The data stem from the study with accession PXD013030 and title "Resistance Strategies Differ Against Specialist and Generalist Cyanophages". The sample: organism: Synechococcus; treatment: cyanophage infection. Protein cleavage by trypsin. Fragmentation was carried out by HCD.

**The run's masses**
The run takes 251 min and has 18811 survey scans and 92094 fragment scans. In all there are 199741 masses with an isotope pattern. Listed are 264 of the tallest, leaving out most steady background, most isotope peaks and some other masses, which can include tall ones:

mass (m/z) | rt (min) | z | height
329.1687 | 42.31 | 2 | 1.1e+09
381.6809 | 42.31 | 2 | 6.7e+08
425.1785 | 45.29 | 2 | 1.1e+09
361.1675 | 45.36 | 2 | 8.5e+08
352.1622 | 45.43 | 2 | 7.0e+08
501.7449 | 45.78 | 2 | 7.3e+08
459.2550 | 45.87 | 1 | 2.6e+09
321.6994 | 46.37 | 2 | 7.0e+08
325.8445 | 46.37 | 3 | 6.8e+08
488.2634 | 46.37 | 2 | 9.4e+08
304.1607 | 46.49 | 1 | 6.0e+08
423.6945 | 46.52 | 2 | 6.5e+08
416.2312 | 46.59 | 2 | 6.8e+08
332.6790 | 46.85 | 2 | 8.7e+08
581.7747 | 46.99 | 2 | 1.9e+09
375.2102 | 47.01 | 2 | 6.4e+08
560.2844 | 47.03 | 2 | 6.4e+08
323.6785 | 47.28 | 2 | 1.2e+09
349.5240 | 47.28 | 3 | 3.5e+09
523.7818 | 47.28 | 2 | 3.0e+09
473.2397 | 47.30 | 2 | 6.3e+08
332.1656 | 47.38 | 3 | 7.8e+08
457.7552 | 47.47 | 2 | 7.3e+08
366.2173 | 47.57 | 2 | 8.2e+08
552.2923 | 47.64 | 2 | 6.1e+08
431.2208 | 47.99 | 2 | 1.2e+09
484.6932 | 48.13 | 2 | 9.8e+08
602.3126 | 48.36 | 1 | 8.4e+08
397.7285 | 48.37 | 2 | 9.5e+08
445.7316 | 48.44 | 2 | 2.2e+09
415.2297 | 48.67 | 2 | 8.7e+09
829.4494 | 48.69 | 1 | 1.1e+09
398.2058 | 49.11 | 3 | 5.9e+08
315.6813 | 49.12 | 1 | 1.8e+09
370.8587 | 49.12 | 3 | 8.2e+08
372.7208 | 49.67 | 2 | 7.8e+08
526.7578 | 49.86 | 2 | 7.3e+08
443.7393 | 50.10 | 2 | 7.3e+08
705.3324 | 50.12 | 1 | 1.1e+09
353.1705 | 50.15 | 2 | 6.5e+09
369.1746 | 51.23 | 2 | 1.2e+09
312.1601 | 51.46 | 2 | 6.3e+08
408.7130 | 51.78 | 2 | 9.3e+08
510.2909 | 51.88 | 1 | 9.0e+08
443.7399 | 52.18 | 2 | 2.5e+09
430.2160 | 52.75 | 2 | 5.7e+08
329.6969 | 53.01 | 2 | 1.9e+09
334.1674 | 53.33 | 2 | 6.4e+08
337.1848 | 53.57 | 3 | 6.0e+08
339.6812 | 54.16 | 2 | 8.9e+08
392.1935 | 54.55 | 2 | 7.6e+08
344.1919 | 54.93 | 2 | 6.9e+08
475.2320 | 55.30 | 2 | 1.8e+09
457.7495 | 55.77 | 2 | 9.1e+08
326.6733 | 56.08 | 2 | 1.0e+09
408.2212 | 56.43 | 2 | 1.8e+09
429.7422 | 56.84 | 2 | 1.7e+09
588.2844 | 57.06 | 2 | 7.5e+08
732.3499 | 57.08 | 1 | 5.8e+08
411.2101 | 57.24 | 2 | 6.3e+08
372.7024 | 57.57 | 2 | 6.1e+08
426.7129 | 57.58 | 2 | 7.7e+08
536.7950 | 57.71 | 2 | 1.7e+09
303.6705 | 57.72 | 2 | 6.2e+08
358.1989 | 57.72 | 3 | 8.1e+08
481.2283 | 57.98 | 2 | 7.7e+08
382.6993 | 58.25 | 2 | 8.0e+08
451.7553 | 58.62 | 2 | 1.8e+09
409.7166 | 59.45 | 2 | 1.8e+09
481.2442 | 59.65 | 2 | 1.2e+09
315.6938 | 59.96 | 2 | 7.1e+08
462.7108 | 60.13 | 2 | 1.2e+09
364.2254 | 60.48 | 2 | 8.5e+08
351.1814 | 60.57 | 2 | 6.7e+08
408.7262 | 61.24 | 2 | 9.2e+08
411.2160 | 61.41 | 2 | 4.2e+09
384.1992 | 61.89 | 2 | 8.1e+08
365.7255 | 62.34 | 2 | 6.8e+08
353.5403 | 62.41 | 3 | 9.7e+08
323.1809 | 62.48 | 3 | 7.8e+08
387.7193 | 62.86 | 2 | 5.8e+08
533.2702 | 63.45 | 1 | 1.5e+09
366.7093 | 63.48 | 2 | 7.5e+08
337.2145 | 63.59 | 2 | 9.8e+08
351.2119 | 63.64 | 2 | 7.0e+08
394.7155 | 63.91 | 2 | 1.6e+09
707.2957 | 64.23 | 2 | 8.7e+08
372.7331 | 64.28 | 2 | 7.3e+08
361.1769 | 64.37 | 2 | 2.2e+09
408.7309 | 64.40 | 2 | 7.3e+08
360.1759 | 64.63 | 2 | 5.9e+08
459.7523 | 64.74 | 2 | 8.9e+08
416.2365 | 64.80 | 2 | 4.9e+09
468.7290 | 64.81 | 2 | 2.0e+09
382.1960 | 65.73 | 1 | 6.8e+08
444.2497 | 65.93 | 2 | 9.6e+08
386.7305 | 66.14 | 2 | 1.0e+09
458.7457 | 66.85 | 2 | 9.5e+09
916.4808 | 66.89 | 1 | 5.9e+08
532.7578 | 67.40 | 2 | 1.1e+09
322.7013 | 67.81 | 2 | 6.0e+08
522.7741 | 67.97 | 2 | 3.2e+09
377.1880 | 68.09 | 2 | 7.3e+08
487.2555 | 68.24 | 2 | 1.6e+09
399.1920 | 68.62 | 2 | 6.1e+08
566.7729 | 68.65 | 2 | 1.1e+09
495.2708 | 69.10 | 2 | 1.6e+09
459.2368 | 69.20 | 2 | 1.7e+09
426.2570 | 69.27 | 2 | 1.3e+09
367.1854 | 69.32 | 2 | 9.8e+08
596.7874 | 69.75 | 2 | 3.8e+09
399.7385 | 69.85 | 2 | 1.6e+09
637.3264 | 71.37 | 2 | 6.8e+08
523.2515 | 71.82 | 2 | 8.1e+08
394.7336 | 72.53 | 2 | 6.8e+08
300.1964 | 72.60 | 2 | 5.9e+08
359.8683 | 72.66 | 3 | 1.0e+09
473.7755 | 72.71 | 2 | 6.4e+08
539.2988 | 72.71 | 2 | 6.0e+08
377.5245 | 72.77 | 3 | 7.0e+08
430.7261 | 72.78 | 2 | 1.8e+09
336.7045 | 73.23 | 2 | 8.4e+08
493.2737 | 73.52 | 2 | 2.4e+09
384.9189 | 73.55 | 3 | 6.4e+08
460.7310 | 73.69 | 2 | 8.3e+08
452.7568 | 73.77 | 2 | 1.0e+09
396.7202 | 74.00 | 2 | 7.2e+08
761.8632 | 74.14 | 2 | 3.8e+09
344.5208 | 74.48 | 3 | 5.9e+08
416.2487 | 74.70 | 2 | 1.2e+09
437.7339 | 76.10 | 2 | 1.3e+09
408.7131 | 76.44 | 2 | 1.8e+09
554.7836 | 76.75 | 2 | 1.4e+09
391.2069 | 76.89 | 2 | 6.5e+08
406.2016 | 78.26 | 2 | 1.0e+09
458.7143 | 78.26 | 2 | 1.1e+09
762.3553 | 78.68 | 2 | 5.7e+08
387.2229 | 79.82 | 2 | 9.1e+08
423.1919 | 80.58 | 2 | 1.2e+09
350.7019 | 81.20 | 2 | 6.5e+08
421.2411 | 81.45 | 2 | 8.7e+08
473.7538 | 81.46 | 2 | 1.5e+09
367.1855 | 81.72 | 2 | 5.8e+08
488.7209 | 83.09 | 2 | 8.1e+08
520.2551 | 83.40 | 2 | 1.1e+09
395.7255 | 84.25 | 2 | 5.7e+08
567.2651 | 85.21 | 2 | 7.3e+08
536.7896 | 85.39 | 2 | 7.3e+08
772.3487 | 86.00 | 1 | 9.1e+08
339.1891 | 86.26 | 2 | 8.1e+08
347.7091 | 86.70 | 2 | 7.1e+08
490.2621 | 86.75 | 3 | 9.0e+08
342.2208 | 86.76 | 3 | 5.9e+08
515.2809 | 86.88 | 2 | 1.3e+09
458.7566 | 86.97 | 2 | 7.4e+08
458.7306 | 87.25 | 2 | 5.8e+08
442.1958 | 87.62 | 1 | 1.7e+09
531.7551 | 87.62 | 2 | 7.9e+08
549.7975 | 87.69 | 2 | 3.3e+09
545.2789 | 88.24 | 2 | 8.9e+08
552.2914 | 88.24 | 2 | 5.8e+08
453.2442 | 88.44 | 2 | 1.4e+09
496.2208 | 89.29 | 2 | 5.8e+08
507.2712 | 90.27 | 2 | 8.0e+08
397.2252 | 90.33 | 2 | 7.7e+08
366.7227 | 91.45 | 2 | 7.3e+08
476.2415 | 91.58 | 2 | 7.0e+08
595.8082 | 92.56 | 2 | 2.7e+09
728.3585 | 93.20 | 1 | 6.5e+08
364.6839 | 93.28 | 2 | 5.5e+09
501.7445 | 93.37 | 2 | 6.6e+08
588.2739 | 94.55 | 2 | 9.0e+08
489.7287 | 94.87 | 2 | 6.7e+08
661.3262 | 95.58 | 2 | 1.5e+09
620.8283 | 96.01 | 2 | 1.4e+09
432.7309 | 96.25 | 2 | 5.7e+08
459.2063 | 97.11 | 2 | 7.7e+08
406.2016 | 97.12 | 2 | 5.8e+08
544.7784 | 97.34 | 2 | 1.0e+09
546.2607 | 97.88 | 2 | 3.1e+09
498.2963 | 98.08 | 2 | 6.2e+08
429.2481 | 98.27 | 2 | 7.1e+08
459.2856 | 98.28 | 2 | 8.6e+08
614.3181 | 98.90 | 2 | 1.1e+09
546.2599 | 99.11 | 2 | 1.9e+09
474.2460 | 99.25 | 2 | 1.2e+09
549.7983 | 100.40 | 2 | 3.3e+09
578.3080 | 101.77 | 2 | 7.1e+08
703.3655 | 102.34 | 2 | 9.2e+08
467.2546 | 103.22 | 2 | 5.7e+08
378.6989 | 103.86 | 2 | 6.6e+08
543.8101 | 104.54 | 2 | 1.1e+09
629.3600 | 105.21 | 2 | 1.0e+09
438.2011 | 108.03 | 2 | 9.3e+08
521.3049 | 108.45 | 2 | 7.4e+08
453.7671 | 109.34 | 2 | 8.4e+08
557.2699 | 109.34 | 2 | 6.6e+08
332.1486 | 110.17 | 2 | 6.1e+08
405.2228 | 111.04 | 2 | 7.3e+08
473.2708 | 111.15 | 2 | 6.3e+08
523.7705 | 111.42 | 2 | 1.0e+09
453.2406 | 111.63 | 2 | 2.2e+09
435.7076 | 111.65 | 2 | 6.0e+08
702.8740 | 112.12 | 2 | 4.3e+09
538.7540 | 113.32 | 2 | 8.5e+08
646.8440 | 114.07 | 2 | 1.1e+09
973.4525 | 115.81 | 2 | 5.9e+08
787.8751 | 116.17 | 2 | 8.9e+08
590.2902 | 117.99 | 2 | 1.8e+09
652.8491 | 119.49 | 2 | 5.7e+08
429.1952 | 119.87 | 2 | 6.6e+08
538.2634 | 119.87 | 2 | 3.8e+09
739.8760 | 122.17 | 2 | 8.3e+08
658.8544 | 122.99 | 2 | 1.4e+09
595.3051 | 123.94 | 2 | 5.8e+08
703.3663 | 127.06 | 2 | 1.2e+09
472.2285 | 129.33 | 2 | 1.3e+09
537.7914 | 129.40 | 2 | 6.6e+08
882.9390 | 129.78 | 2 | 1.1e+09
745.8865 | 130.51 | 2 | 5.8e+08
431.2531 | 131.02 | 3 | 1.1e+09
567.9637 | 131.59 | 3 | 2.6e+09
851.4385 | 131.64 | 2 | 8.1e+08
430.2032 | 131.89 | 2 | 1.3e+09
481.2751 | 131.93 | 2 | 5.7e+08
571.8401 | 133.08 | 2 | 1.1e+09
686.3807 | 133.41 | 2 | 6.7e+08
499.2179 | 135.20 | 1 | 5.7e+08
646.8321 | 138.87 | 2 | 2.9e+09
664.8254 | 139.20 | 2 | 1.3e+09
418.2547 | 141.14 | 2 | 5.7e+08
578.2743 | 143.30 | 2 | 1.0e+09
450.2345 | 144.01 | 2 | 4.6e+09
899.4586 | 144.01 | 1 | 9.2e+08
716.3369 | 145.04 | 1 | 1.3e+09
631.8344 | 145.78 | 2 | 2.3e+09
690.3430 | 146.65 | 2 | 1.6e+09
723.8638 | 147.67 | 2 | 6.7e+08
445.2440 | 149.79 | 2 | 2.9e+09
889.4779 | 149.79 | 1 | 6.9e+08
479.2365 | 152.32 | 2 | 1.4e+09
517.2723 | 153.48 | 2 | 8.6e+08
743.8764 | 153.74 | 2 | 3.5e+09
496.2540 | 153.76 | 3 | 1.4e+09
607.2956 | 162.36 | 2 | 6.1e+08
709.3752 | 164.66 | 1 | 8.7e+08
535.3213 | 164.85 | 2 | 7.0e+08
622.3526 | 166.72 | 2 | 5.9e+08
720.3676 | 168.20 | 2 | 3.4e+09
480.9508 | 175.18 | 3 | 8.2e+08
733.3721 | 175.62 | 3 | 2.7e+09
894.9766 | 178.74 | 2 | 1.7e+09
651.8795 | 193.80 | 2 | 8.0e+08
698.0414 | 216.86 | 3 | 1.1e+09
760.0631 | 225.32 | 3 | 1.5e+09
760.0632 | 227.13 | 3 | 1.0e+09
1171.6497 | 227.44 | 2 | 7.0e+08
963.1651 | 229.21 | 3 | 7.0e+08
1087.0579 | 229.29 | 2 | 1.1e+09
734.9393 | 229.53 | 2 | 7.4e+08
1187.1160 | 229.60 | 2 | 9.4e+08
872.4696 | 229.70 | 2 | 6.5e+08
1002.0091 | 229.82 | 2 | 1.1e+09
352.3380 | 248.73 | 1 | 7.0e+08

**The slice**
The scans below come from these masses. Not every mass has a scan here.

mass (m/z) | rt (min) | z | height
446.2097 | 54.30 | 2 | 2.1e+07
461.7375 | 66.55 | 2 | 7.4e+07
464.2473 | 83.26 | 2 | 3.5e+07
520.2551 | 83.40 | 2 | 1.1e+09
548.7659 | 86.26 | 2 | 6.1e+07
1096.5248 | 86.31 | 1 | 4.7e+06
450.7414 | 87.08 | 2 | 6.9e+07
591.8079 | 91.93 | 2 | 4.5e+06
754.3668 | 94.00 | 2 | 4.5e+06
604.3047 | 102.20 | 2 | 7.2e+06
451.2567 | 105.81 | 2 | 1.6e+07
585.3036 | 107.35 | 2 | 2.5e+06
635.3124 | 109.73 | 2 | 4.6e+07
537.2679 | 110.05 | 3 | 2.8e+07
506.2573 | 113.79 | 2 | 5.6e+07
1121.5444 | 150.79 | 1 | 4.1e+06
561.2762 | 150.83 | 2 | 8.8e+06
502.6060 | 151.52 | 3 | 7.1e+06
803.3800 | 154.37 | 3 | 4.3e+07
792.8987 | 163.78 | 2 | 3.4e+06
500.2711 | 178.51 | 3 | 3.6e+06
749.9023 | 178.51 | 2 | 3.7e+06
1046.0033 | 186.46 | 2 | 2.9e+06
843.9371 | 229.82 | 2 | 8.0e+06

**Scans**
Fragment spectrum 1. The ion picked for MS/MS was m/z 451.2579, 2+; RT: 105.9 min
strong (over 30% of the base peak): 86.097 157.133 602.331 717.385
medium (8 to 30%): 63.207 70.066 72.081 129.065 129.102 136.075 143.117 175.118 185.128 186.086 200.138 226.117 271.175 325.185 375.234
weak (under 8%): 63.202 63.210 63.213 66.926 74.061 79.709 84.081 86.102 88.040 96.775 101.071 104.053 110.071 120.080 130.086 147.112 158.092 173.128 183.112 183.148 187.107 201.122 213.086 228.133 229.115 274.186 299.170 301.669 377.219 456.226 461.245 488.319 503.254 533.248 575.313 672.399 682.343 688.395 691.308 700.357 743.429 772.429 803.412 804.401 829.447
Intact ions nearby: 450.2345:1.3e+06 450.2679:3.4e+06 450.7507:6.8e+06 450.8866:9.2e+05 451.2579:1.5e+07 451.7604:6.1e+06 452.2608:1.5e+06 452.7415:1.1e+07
Ranking:
- AINDLTVR: high
Peak assignments: 72.081 (imm. V); 74.061 (imm. T); 86.097 (imm. L/I); 88.040 (imm. D); 157.133 (a2+); 158.092 (y1-NH3+); 173.128 (internal TV-CO); 175.118 (y1+); 183.112 (internal TV-H2O); 185.128 (b2+); 200.138 (internal IN-CO); 201.122 (internal TV); 228.133 (internal IN); 229.115 (internal DL); 271.175 (a3+); 274.186 (y2+); 299.170 (b3+); 375.234 (y3+); 488.319 (y4+); 700.357 (y6-NH3+); 717.385 (y6+)

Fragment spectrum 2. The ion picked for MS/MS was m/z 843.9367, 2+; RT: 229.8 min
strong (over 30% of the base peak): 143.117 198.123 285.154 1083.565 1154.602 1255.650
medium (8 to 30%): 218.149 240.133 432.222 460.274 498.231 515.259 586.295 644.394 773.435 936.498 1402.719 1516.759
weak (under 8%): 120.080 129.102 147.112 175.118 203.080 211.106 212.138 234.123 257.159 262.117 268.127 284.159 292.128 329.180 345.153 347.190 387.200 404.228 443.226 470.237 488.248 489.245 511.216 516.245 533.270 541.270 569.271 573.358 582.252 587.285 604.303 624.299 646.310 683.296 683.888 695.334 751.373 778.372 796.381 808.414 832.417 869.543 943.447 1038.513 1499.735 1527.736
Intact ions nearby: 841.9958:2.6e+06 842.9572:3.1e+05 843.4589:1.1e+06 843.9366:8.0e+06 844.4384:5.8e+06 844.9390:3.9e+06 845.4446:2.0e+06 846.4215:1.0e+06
Ranking:
- (+57.02)-LNFTAFYEALLEAK: moderate
Peak assignments: 120.080 (imm. F); 129.102 (y1-H2O+); 143.117 (a1+); 147.112 (y1+); 218.149 (y2+); 234.123 (internal NF-CO); 257.159 (a2+); 262.117 (internal NF); 268.127 (b2-NH3+); 285.154 (b2+); 329.180 (y3-H2O+); 347.190 (y3+); 404.228 (a3+); 432.222 (b3+); 460.274 (y4+); 511.216 (internal AFYE); 515.259 (b4-H2O+); 516.245 (b4-NH3+); 533.270 (b4+); 573.358 (y5+); 586.295 (b5-H2O+); 587.285 (b5-NH3+); 604.303 (b5+); 644.394 (y6+); 751.373 (b6+); 773.435 (y7+); 936.498 (y8+); 1083.565 (y9+); 1154.602 (y10+); 1255.650 (y11+); 1402.719 (y12+); 1499.735 (y13-NH3+); 1516.759 (y13+)

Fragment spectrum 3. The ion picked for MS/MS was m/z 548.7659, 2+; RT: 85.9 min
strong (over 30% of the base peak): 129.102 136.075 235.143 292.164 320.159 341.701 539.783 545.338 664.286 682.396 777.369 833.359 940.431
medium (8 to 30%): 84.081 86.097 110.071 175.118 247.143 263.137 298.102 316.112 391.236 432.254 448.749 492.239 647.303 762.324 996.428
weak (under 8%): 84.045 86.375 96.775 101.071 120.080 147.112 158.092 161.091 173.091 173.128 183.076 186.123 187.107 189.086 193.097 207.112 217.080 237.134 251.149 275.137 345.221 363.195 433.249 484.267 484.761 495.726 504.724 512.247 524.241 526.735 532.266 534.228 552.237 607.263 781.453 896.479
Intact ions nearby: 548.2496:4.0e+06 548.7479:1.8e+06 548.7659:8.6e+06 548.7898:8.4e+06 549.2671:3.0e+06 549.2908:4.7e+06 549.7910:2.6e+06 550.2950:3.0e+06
Ranking:
- (+57.02)-VYLGDETSR: moderate
Peak assignments: 84.045 (imm. E-H2O); 86.097 (imm. L/I); 129.102 (a1+); 136.075 (imm. Y); 158.092 (y1-NH3+); 161.091 (internal TS-CO); 175.118 (y1+); 189.086 (internal TS); 292.164 (a2+); 320.159 (b2+); 363.195 (y3+); 492.239 (y4+); 607.263 (y5+); 664.286 (y6+); 777.369 (y7+); 940.431 (y8+)

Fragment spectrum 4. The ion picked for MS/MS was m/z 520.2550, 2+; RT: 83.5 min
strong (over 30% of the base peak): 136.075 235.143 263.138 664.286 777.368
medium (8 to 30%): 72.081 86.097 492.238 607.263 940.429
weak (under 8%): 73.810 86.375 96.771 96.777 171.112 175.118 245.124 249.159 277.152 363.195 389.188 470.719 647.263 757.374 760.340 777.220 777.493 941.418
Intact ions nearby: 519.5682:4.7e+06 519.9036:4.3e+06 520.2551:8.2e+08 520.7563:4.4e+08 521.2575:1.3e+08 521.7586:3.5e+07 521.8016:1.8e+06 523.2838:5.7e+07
Ranking:
- VYLGDETSR: very high
Peak assignments: 72.081 (imm. V); 86.097 (imm. L/I); 136.075 (imm. Y); 171.112 (internal LG); 175.118 (y1+); 235.143 (a2+); 245.124 (b2-H2O+); 249.159 (internal YL-CO); 263.138 (b2+); 277.152 (internal YL); 363.195 (y3+); 389.188 (y7++); 470.719 (y8++); 492.238 (y4+); 607.263 (y5+); 647.263 (y6-NH3+); 664.286 (y6+); 760.340 (b7-H2O+); 777.368 (y7+); 940.429 (y8+)

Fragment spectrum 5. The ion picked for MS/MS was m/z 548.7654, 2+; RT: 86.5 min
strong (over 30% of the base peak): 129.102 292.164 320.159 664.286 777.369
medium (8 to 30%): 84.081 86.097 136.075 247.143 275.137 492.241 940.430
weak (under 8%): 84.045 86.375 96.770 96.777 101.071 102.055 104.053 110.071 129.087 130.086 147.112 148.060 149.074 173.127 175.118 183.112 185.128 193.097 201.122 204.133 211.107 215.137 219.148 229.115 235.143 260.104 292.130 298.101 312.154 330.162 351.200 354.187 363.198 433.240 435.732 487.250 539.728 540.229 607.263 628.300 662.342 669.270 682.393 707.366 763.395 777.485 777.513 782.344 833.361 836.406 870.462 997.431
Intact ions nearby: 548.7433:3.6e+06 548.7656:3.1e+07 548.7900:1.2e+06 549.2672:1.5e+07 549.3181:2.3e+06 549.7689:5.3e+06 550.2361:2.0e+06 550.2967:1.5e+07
Compared with scan 4, this peptide measures about 57.02 Da heavier. The peaks in common include scan 4's y1+, y3+, y4+, y5+, y6+, y7+ and y8+. Moved by the same mass: scan 4's b2+ to 320.159.
Ranking:
- (+57.02)-VYLGDETSR: high
Peak assignments: 84.045 (imm. E-H2O); 86.097 (imm. L/I); 102.055 (imm. E); 129.102 (a1+); 136.075 (imm. Y); 175.118 (y1+); 292.164 (a2+); 320.159 (b2+); 363.198 (y3+); 433.240 (b3+); 492.241 (y4+); 607.263 (y5+); 664.286 (y6+); 777.369 (y7+); 940.430 (y8+)

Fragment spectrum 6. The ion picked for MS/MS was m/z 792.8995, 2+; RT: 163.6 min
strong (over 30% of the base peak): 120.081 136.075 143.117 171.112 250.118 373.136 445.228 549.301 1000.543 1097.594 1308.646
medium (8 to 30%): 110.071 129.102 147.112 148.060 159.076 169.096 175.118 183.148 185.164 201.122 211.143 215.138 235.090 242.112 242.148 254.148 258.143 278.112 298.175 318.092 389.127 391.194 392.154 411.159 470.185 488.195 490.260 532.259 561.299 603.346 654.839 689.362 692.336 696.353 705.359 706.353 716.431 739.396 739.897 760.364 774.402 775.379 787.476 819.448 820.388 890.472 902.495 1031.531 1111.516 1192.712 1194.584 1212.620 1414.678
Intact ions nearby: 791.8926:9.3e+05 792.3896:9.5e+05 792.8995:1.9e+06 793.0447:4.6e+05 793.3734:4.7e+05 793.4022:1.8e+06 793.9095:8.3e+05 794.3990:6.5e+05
Ranking:
- VASDDPPTIEQWVK: very high
Peak assignments: 129.102 (y1-H2O+); 143.117 (a2+); 147.112 (y1+); 171.112 (b2+); 258.143 (b3+); 318.092 (internal SDD); 389.127 (internal ASDD); 470.185 (b5-H2O+); 488.195 (b5+); 549.301 (y9++); 689.362 (y5+); 1000.543 (y8+); 1097.594 (y9+); 1212.620 (y10+); 1414.678 (y12+)

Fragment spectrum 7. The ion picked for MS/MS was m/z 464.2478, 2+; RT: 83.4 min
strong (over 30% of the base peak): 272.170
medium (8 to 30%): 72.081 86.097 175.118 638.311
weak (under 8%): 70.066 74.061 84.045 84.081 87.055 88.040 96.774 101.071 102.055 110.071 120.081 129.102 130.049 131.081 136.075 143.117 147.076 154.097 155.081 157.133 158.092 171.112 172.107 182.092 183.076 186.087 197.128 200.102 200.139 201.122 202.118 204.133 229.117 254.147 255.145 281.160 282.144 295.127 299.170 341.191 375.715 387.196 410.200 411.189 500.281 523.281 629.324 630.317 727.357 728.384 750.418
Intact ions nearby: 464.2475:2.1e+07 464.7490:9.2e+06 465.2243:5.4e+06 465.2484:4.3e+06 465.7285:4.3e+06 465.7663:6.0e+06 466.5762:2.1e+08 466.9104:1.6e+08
Ranking:
- QAVEIDPR: very high
Peak assignments: 70.066 (imm. P); 72.081 (imm. V); 84.045 (imm. E-H2O); 86.097 (imm. L/I); 88.040 (imm. D); 101.071 (a1+); 102.055 (imm. E); 143.117 (internal AV-CO); 158.092 (y1-NH3+); 171.112 (internal AV); 172.107 (a2+); 175.118 (y1+); 182.092 (b2-H2O+); 183.076 (b2-NH3+); 200.102 (b2+); 201.122 (internal VE-CO); 229.117 (internal VE); 255.145 (y2-NH3+); 272.170 (y2+); 281.160 (b3-H2O+); 282.144 (b3-NH3+); 299.170 (b3+); 387.196 (y3+); 410.200 (b4-H2O+); 411.189 (b4-NH3+); 500.281 (y4+); 523.281 (b5-H2O+); 629.324 (y5+); 638.311 (b6-H2O+); 728.384 (y6+)

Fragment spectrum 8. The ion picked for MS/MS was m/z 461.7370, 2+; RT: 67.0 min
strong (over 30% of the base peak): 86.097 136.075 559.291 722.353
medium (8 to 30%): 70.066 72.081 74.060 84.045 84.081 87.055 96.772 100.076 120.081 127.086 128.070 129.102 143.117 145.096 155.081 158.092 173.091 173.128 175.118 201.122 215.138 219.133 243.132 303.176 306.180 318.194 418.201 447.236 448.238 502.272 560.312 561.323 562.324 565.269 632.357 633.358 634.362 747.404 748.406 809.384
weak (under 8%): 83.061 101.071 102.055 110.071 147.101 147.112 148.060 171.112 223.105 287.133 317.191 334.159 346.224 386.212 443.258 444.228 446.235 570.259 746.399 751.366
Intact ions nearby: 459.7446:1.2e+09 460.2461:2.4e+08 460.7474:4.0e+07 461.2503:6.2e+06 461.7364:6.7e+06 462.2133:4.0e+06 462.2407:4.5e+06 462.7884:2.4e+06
Ranking:
- ISYGGAQAR: moderate
Peak assignments: 84.045 (imm. Q-NH3); 86.097 (imm. L/I); 101.071 (imm. Q); 136.075 (imm. Y); 158.092 (y1-NH3+); 173.128 (a2+); 175.118 (y1+); 201.122 (b2+); 502.272 (y5+); 559.291 (y6+); 722.353 (y7+); 809.384 (y8+)

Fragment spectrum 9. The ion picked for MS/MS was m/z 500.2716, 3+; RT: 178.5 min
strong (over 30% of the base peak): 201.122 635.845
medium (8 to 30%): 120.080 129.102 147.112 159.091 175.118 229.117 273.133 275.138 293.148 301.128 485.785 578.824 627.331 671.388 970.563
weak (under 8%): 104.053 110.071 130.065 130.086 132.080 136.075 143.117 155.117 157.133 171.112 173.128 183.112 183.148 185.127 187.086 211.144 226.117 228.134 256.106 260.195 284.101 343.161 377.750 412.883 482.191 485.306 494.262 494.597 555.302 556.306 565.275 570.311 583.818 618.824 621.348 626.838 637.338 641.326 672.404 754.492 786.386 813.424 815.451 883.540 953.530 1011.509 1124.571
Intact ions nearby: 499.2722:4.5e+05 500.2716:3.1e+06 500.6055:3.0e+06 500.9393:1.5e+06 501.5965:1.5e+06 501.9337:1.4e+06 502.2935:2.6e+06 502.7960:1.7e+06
Ranking:
- DLNWSELRPQLK: very high
Peak assignments: 129.102 (y1-H2O+); 130.086 (y1-NH3+); 147.112 (y1+); 159.091 (imm. W); 201.122 (a2+); 226.117 (internal PQ); 228.134 (internal LN); 229.117 (b2+); 260.195 (y2+); 273.133 (internal NW-CO); 301.128 (internal NW); 343.161 (b3+); 377.750 (y6++); 485.306 (y4+); 485.785 (y8++); 494.262 (parent-H2O+++); 494.597 (parent-NH3+++); 570.311 (y9-NH3++); 578.824 (y9++); 626.838 (y10-H2O++); 627.331 (y10-NH3++); 635.845 (y10++); 754.492 (y6+); 883.540 (y7+); 953.530 (y8-NH3+); 970.563 (y8+)

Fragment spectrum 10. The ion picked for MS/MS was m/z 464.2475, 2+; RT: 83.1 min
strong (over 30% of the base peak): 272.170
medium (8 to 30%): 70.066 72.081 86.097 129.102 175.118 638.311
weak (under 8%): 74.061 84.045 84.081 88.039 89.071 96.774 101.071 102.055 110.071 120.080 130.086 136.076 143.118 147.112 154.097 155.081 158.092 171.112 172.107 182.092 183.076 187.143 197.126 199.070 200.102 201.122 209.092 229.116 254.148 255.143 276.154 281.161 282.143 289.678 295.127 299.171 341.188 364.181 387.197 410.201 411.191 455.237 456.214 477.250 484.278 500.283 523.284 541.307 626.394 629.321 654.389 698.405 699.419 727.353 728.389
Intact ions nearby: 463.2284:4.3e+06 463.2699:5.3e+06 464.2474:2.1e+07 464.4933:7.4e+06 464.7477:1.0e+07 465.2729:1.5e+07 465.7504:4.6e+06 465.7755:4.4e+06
The same precursor as scan 7 and at about the same time. Shared peaks include scan 7's b2+, b3+, y1+, y2+, y3+, y4+, y5+ and y6+.
Ranking:
- QAVEIDPR: very high
Peak assignments: 70.066 (imm. P); 72.081 (imm. V); 84.045 (imm. E-H2O); 86.097 (imm. L/I); 88.039 (imm. D); 101.071 (a1+); 102.055 (imm. E); 143.118 (internal AV-CO); 158.092 (y1-NH3+); 171.112 (internal AV); 172.107 (a2+); 175.118 (y1+); 182.092 (b2-H2O+); 183.076 (b2-NH3+); 200.102 (b2+); 201.122 (internal VE-CO); 229.116 (internal VE); 255.143 (y2-NH3+); 272.170 (y2+); 281.161 (b3-H2O+); 282.143 (b3-NH3+); 299.171 (b3+); 387.197 (y3+); 410.201 (b4-H2O+); 411.191 (b4-NH3+); 455.237 (parent-H2O++); 500.283 (y4+); 523.284 (b5-H2O+); 629.321 (y5+); 638.311 (b6-H2O+); 728.389 (y6+)

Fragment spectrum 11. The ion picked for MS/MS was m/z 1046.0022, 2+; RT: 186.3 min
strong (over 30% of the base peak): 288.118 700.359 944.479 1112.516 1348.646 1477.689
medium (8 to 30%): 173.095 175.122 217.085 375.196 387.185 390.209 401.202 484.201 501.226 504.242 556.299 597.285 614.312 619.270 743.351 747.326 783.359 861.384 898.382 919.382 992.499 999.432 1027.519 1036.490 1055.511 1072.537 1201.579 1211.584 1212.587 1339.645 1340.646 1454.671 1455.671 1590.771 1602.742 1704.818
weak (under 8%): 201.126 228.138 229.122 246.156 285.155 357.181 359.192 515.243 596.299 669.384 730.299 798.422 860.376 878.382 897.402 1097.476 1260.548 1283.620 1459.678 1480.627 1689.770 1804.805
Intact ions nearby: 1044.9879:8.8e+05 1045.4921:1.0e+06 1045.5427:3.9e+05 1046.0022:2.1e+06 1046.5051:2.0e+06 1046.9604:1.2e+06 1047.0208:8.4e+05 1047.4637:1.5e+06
Ranking:
- SEAVNIEFEQPFPVEEAR: very high
Peak assignments: 246.156 (y2+); 285.155 (internal AVN); 288.118 (b3+); 359.192 (a4+); 375.196 (y3+); 387.185 (b4+); 484.201 (b5-NH3+); 501.226 (b5+); 504.242 (y4+); 596.299 (b6-H2O+); 597.285 (b6-NH3+); 614.312 (b6+); 700.359 (y6+); 743.351 (b7+); 944.479 (y8+); 1055.511 (y9-NH3+); 1072.537 (y9+); 1201.579 (y10+); 1348.646 (y11+); 1459.678 (y12-H2O+); 1477.689 (y12+); 1590.771 (y13+); 1704.818 (y14+)

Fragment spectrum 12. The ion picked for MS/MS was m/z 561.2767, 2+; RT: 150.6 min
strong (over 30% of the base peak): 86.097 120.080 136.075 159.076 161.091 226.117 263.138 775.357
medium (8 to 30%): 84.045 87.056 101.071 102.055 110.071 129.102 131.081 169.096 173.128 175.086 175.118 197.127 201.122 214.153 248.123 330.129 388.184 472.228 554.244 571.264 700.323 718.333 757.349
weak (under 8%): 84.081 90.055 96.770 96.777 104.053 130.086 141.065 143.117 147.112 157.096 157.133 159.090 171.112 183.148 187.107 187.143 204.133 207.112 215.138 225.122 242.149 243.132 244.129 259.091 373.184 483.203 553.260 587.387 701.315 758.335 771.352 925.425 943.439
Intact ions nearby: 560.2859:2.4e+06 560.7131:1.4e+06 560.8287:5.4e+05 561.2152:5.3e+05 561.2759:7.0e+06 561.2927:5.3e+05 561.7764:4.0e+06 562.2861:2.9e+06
Ranking:
- QIEEAFGVSAA: very high
Peak assignments: 84.045 (imm. E-H2O); 86.097 (imm. L/I); 90.055 (y1+); 101.071 (a1+); 102.055 (imm. E); 120.080 (imm. F); 129.102 (internal GV-CO); 131.081 (internal SA-CO); 141.065 (internal SA-H2O); 157.096 (internal GV); 159.076 (internal SA); 161.091 (y2+); 169.096 (internal VS-H2O); 187.107 (internal VS); 214.153 (a2+); 215.138 (internal IE-CO); 225.122 (b2-NH3+); 226.117 (internal GVS-H2O); 242.149 (b2+); 243.132 (internal IE); 244.129 (internal GVS); 248.123 (y3+); 259.091 (internal EE); 330.129 (internal EEA); 483.203 (b4-NH3+); 553.260 (b5-H2O+); 554.244 (b5-NH3+); 571.264 (b5+); 700.323 (b6-H2O+); 701.315 (b6-NH3+); 718.333 (b6+); 757.349 (b7-H2O+); 758.335 (b7-NH3+); 775.357 (b7+); 943.439 (b9-H2O+)

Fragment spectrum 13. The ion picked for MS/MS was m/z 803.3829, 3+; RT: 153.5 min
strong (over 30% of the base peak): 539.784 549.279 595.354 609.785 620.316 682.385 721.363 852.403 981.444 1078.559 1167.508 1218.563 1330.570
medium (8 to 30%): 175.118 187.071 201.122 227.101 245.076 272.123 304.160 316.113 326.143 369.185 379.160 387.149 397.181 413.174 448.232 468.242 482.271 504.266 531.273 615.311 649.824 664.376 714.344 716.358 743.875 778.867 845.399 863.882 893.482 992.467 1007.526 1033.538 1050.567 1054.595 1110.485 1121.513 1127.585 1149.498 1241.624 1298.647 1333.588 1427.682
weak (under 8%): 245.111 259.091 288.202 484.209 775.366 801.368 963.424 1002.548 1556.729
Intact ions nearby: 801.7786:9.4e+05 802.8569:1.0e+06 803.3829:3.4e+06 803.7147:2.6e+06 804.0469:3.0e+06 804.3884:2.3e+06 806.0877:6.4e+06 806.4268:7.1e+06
Ranking: unidentified

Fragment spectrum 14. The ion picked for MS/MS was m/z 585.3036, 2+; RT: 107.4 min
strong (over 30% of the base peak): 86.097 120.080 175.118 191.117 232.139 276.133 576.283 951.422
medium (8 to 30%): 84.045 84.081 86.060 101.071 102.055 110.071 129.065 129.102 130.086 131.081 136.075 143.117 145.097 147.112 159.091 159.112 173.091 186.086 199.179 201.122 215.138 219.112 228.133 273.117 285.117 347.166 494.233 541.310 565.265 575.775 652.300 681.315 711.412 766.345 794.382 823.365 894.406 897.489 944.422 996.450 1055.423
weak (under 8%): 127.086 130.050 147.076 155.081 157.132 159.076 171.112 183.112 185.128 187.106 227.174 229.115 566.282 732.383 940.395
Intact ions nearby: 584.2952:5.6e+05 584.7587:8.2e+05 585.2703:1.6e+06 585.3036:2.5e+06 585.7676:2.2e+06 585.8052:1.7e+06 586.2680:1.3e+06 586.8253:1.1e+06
Ranking:
- (+57.02)-TNWGIGHSIK: low
- (+57.02)-TNWGIGHSLK: very low
Mass alone cannot separate the I and L versions.
Peak assignments, taking the likeliest candidate: 84.081 (imm. K-NH3); 86.097 (imm. L/I); 110.071 (imm. H); 129.102 (y1-H2O+); 130.086 (y1-NH3+); 131.081 (a1+); 147.112 (y1+); 159.076 (b1+); 159.091 (imm. W); 228.133 (internal GIG); 273.117 (b2+); 541.310 (y5+); 711.412 (y7+); 897.489 (y8+)

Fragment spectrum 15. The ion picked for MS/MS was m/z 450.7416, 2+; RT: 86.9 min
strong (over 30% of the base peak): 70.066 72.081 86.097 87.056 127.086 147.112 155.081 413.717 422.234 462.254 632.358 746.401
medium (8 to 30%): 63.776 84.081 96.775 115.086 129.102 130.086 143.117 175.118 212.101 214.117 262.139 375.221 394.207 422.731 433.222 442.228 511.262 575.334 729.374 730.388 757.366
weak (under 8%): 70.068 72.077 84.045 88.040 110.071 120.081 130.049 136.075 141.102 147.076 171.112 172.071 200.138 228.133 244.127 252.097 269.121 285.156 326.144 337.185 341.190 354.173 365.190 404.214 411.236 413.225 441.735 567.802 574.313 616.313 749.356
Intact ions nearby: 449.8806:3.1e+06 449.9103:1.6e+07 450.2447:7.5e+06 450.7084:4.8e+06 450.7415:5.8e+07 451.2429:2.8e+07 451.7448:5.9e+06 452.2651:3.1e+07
Ranking:
- GPNGLSLDK: very high
Peak assignments: 70.066 (imm. P); 84.081 (imm. K-NH3); 86.097 (imm. L/I); 87.056 (imm. N); 88.040 (imm. D); 127.086 (a2+); 129.102 (y1-H2O+); 130.086 (y1-NH3+); 143.117 (internal GL-CO); 147.112 (y1+); 155.081 (b2+); 171.112 (internal GL); 172.071 (internal NG); 212.101 (internal PN); 244.127 (y2-H2O+); 252.097 (b3-NH3+); 262.139 (y2+); 269.121 (b3+); 285.156 (internal NGL); 326.144 (b4+); 365.190 (y7-NH3++); 375.221 (y3+); 413.225 (y8-H2O++); 413.717 (y8-NH3++); 422.234 (y8++); 441.735 (parent-H2O++); 442.228 (parent-NH3++); 462.254 (y4+); 575.334 (y5+); 632.358 (y6+); 729.374 (y7-NH3+); 746.401 (y7+)

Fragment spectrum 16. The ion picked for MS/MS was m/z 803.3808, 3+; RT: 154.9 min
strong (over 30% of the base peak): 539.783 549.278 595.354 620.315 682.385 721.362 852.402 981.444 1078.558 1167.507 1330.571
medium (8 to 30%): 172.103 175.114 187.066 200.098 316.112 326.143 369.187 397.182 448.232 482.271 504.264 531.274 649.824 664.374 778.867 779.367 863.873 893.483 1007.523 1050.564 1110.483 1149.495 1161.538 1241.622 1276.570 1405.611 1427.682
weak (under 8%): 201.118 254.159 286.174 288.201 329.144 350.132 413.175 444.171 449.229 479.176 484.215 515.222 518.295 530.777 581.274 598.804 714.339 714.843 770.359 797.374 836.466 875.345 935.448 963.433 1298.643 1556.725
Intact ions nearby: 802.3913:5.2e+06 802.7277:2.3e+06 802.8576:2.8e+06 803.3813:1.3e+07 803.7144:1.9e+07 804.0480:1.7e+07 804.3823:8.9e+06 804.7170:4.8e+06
Ranking: no peptide assigned

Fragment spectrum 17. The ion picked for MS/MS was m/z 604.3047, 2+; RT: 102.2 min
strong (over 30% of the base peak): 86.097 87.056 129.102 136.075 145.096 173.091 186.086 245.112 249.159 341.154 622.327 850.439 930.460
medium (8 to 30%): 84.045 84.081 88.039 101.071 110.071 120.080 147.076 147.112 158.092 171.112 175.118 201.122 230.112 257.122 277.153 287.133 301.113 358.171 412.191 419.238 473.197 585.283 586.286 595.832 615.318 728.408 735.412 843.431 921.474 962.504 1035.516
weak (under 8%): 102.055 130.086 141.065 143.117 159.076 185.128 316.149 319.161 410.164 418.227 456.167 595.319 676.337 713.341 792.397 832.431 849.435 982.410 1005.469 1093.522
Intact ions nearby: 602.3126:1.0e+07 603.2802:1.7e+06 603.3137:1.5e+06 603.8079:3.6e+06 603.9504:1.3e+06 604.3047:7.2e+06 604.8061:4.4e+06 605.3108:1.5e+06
Ranking:
- TANADLPLAHGQ: very high
Peak assignments: 84.045 (imm. Q-NH3); 86.097 (imm. L/I); 87.056 (imm. N); 88.039 (imm. D); 101.071 (imm. Q); 110.071 (imm. H); 145.096 (a2+); 147.076 (y1+); 173.091 (b2+); 185.128 (internal LA); 186.086 (y2-H2O+); 257.122 (internal ANA); 287.133 (b3+); 301.113 (internal NAD); 341.154 (y3+); 358.171 (b4+); 412.191 (y4+); 419.238 (internal PLAH); 456.167 (b5-NH3+); 473.197 (b5+); 586.286 (b6+); 622.327 (y6+); 735.412 (y7+); 832.431 (y8-H2O+); 849.435 (b9-H2O+); 850.439 (y8+); 921.474 (y9+); 1035.516 (y10+)

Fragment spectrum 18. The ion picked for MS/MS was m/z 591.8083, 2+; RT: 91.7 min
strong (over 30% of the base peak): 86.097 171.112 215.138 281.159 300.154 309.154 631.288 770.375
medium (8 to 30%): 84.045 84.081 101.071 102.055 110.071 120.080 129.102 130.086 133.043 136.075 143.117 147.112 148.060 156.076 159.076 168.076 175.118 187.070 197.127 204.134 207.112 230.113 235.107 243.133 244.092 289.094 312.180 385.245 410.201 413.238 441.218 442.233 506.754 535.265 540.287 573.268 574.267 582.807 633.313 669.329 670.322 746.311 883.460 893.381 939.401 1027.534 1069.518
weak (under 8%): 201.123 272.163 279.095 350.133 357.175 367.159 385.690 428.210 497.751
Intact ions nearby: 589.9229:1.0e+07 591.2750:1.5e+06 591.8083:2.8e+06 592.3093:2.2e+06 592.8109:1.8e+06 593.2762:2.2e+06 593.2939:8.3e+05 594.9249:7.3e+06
Ranking:
- LGEITEVERH: very high
Peak assignments: 84.045 (imm. E-H2O); 86.097 (imm. L/I); 102.055 (imm. E); 110.071 (imm. H); 143.117 (a2+); 156.076 (y1+); 159.076 (internal GE-CO); 171.112 (b2+); 187.070 (internal GE); 197.127 (internal IT-H2O); 215.138 (internal IT); 243.133 (internal EI); 272.163 (a3+); 300.154 (b3+); 385.245 (a4+); 385.690 (y6++); 413.238 (b4+); 441.218 (y3+); 442.233 (y7++); 497.751 (y8-H2O++); 506.754 (y8++); 535.265 (y9++); 540.287 (y4+); 582.807 (parent-H2O++); 669.329 (y5+); 770.375 (y6+); 883.460 (y7+); 1027.534 (b9+); 1069.518 (y9+)

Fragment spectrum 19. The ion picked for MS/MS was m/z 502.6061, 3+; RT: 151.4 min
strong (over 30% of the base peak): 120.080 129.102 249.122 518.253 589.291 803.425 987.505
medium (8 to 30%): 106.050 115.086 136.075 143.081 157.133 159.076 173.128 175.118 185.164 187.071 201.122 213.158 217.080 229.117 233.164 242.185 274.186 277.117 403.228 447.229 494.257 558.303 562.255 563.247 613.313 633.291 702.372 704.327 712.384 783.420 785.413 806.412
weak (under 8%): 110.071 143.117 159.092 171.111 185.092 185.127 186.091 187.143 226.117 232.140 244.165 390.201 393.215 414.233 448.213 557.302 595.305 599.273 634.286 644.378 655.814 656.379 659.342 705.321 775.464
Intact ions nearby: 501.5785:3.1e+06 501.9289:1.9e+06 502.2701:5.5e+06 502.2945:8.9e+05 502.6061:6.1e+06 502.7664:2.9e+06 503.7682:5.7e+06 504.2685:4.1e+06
Ranking:
- FELKPSTIADEVR at M+1: very high
Peak assignments: 120.080 (imm. F); 157.133 (internal IA-CO); 159.076 (internal AD-CO); 175.118 (y1+); 185.092 (internal PS); 185.127 (internal IA); 187.071 (internal AD); 201.122 (internal EV-CO); 229.117 (internal EV); 242.185 (internal LK); 249.122 (a2+); 274.186 (y2+); 277.117 (b2+); 390.201 (b3+); 393.215 (b7-H2O++); 403.228 (y3+); 414.233 (internal KPST); 494.257 (y9++); 518.253 (y4+); 558.303 (y10++); 589.291 (y5+); 702.372 (b6+); 785.413 (b7-H2O+); 803.425 (b7+); 987.505 (y9+)

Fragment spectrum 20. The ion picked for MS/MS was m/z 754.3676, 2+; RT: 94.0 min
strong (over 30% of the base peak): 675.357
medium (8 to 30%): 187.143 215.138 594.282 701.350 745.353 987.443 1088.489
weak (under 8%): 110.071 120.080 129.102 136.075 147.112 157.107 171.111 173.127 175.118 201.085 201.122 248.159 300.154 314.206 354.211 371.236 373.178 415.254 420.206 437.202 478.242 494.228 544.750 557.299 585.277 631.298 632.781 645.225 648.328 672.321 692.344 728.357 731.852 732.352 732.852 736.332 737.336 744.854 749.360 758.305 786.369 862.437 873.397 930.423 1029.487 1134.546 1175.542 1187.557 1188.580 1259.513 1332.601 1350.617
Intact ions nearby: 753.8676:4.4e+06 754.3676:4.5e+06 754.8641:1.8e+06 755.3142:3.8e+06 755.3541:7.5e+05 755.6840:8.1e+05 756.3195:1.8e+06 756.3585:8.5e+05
Ranking: no confident match

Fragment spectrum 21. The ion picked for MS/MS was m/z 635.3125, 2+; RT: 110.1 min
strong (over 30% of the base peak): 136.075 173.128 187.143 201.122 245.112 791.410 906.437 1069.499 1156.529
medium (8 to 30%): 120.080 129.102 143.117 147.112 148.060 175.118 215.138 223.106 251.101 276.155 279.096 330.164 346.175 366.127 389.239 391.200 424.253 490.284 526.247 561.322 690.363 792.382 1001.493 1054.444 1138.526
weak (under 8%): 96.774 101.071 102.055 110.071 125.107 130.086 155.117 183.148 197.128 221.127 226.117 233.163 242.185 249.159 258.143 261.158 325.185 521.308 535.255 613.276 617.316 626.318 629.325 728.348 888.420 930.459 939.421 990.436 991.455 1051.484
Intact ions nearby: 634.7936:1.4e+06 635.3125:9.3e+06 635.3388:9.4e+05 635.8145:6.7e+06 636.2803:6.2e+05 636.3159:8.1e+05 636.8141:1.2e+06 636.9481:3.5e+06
Ranking: not identified

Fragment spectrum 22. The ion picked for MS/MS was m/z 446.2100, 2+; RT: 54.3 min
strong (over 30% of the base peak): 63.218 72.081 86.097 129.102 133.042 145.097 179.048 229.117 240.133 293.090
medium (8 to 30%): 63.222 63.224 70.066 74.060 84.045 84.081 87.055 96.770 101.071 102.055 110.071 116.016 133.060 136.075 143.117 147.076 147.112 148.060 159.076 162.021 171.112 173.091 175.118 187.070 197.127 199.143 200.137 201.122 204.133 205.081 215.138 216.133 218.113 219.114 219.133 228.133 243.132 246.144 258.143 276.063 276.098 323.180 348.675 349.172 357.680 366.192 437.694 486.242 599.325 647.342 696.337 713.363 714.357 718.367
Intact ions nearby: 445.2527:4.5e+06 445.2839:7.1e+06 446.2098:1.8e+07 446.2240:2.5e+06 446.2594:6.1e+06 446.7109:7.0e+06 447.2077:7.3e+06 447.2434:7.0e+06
Ranking:
- KGHYLNC(+57.02): high
Peak assignments: 84.081 (imm. K-NH3); 86.097 (imm. L/I); 87.055 (imm. N); 110.071 (imm. H); 133.042 (imm. C(cam)); 136.075 (imm. Y); 179.048 (y1+); 276.063 (y2-NH3+); 293.090 (y2+); 323.180 (b3+); 348.675 (b6-NH3++); 437.694 (parent-NH3++); 486.242 (b4+); 599.325 (b5+); 696.337 (b6-NH3+); 713.363 (b6+)

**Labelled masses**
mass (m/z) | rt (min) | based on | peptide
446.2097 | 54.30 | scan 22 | KGHYLNC(+57.02)
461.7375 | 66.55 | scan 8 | ISYGGAQAR (uncertain)
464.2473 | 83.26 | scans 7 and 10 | QAVEIDPR
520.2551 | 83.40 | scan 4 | VYLGDETSR
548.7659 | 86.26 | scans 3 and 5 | (+57.02)-VYLGDETSR
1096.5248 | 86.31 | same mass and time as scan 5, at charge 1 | (+57.02)-VYLGDETSR
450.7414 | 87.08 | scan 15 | GPNGLSLDK
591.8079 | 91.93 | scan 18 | LGEITEVERH
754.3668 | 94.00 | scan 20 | unknown
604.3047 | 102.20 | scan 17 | TANADLPLAHGQ
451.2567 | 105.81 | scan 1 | AINDLTVR
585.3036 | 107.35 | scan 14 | (+57.02)-TNWGIGHSIK (only a guess)
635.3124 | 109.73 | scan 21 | unknown
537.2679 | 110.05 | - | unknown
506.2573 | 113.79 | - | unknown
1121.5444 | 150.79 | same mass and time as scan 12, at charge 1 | QIEEAFGVSAA
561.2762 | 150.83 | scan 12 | QIEEAFGVSAA
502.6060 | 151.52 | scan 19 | FELKPSTIADEVR at M+1
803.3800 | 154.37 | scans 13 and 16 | unknown
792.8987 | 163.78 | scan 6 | VASDDPPTIEQWVK
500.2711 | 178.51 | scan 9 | DLNWSELRPQLK
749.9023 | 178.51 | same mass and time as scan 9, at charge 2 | DLNWSELRPQLK
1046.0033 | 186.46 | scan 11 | SEAVNIEFEQPFPVEEAR
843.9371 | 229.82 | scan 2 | (+57.02)-LNFTAFYEALLEAK (uncertain)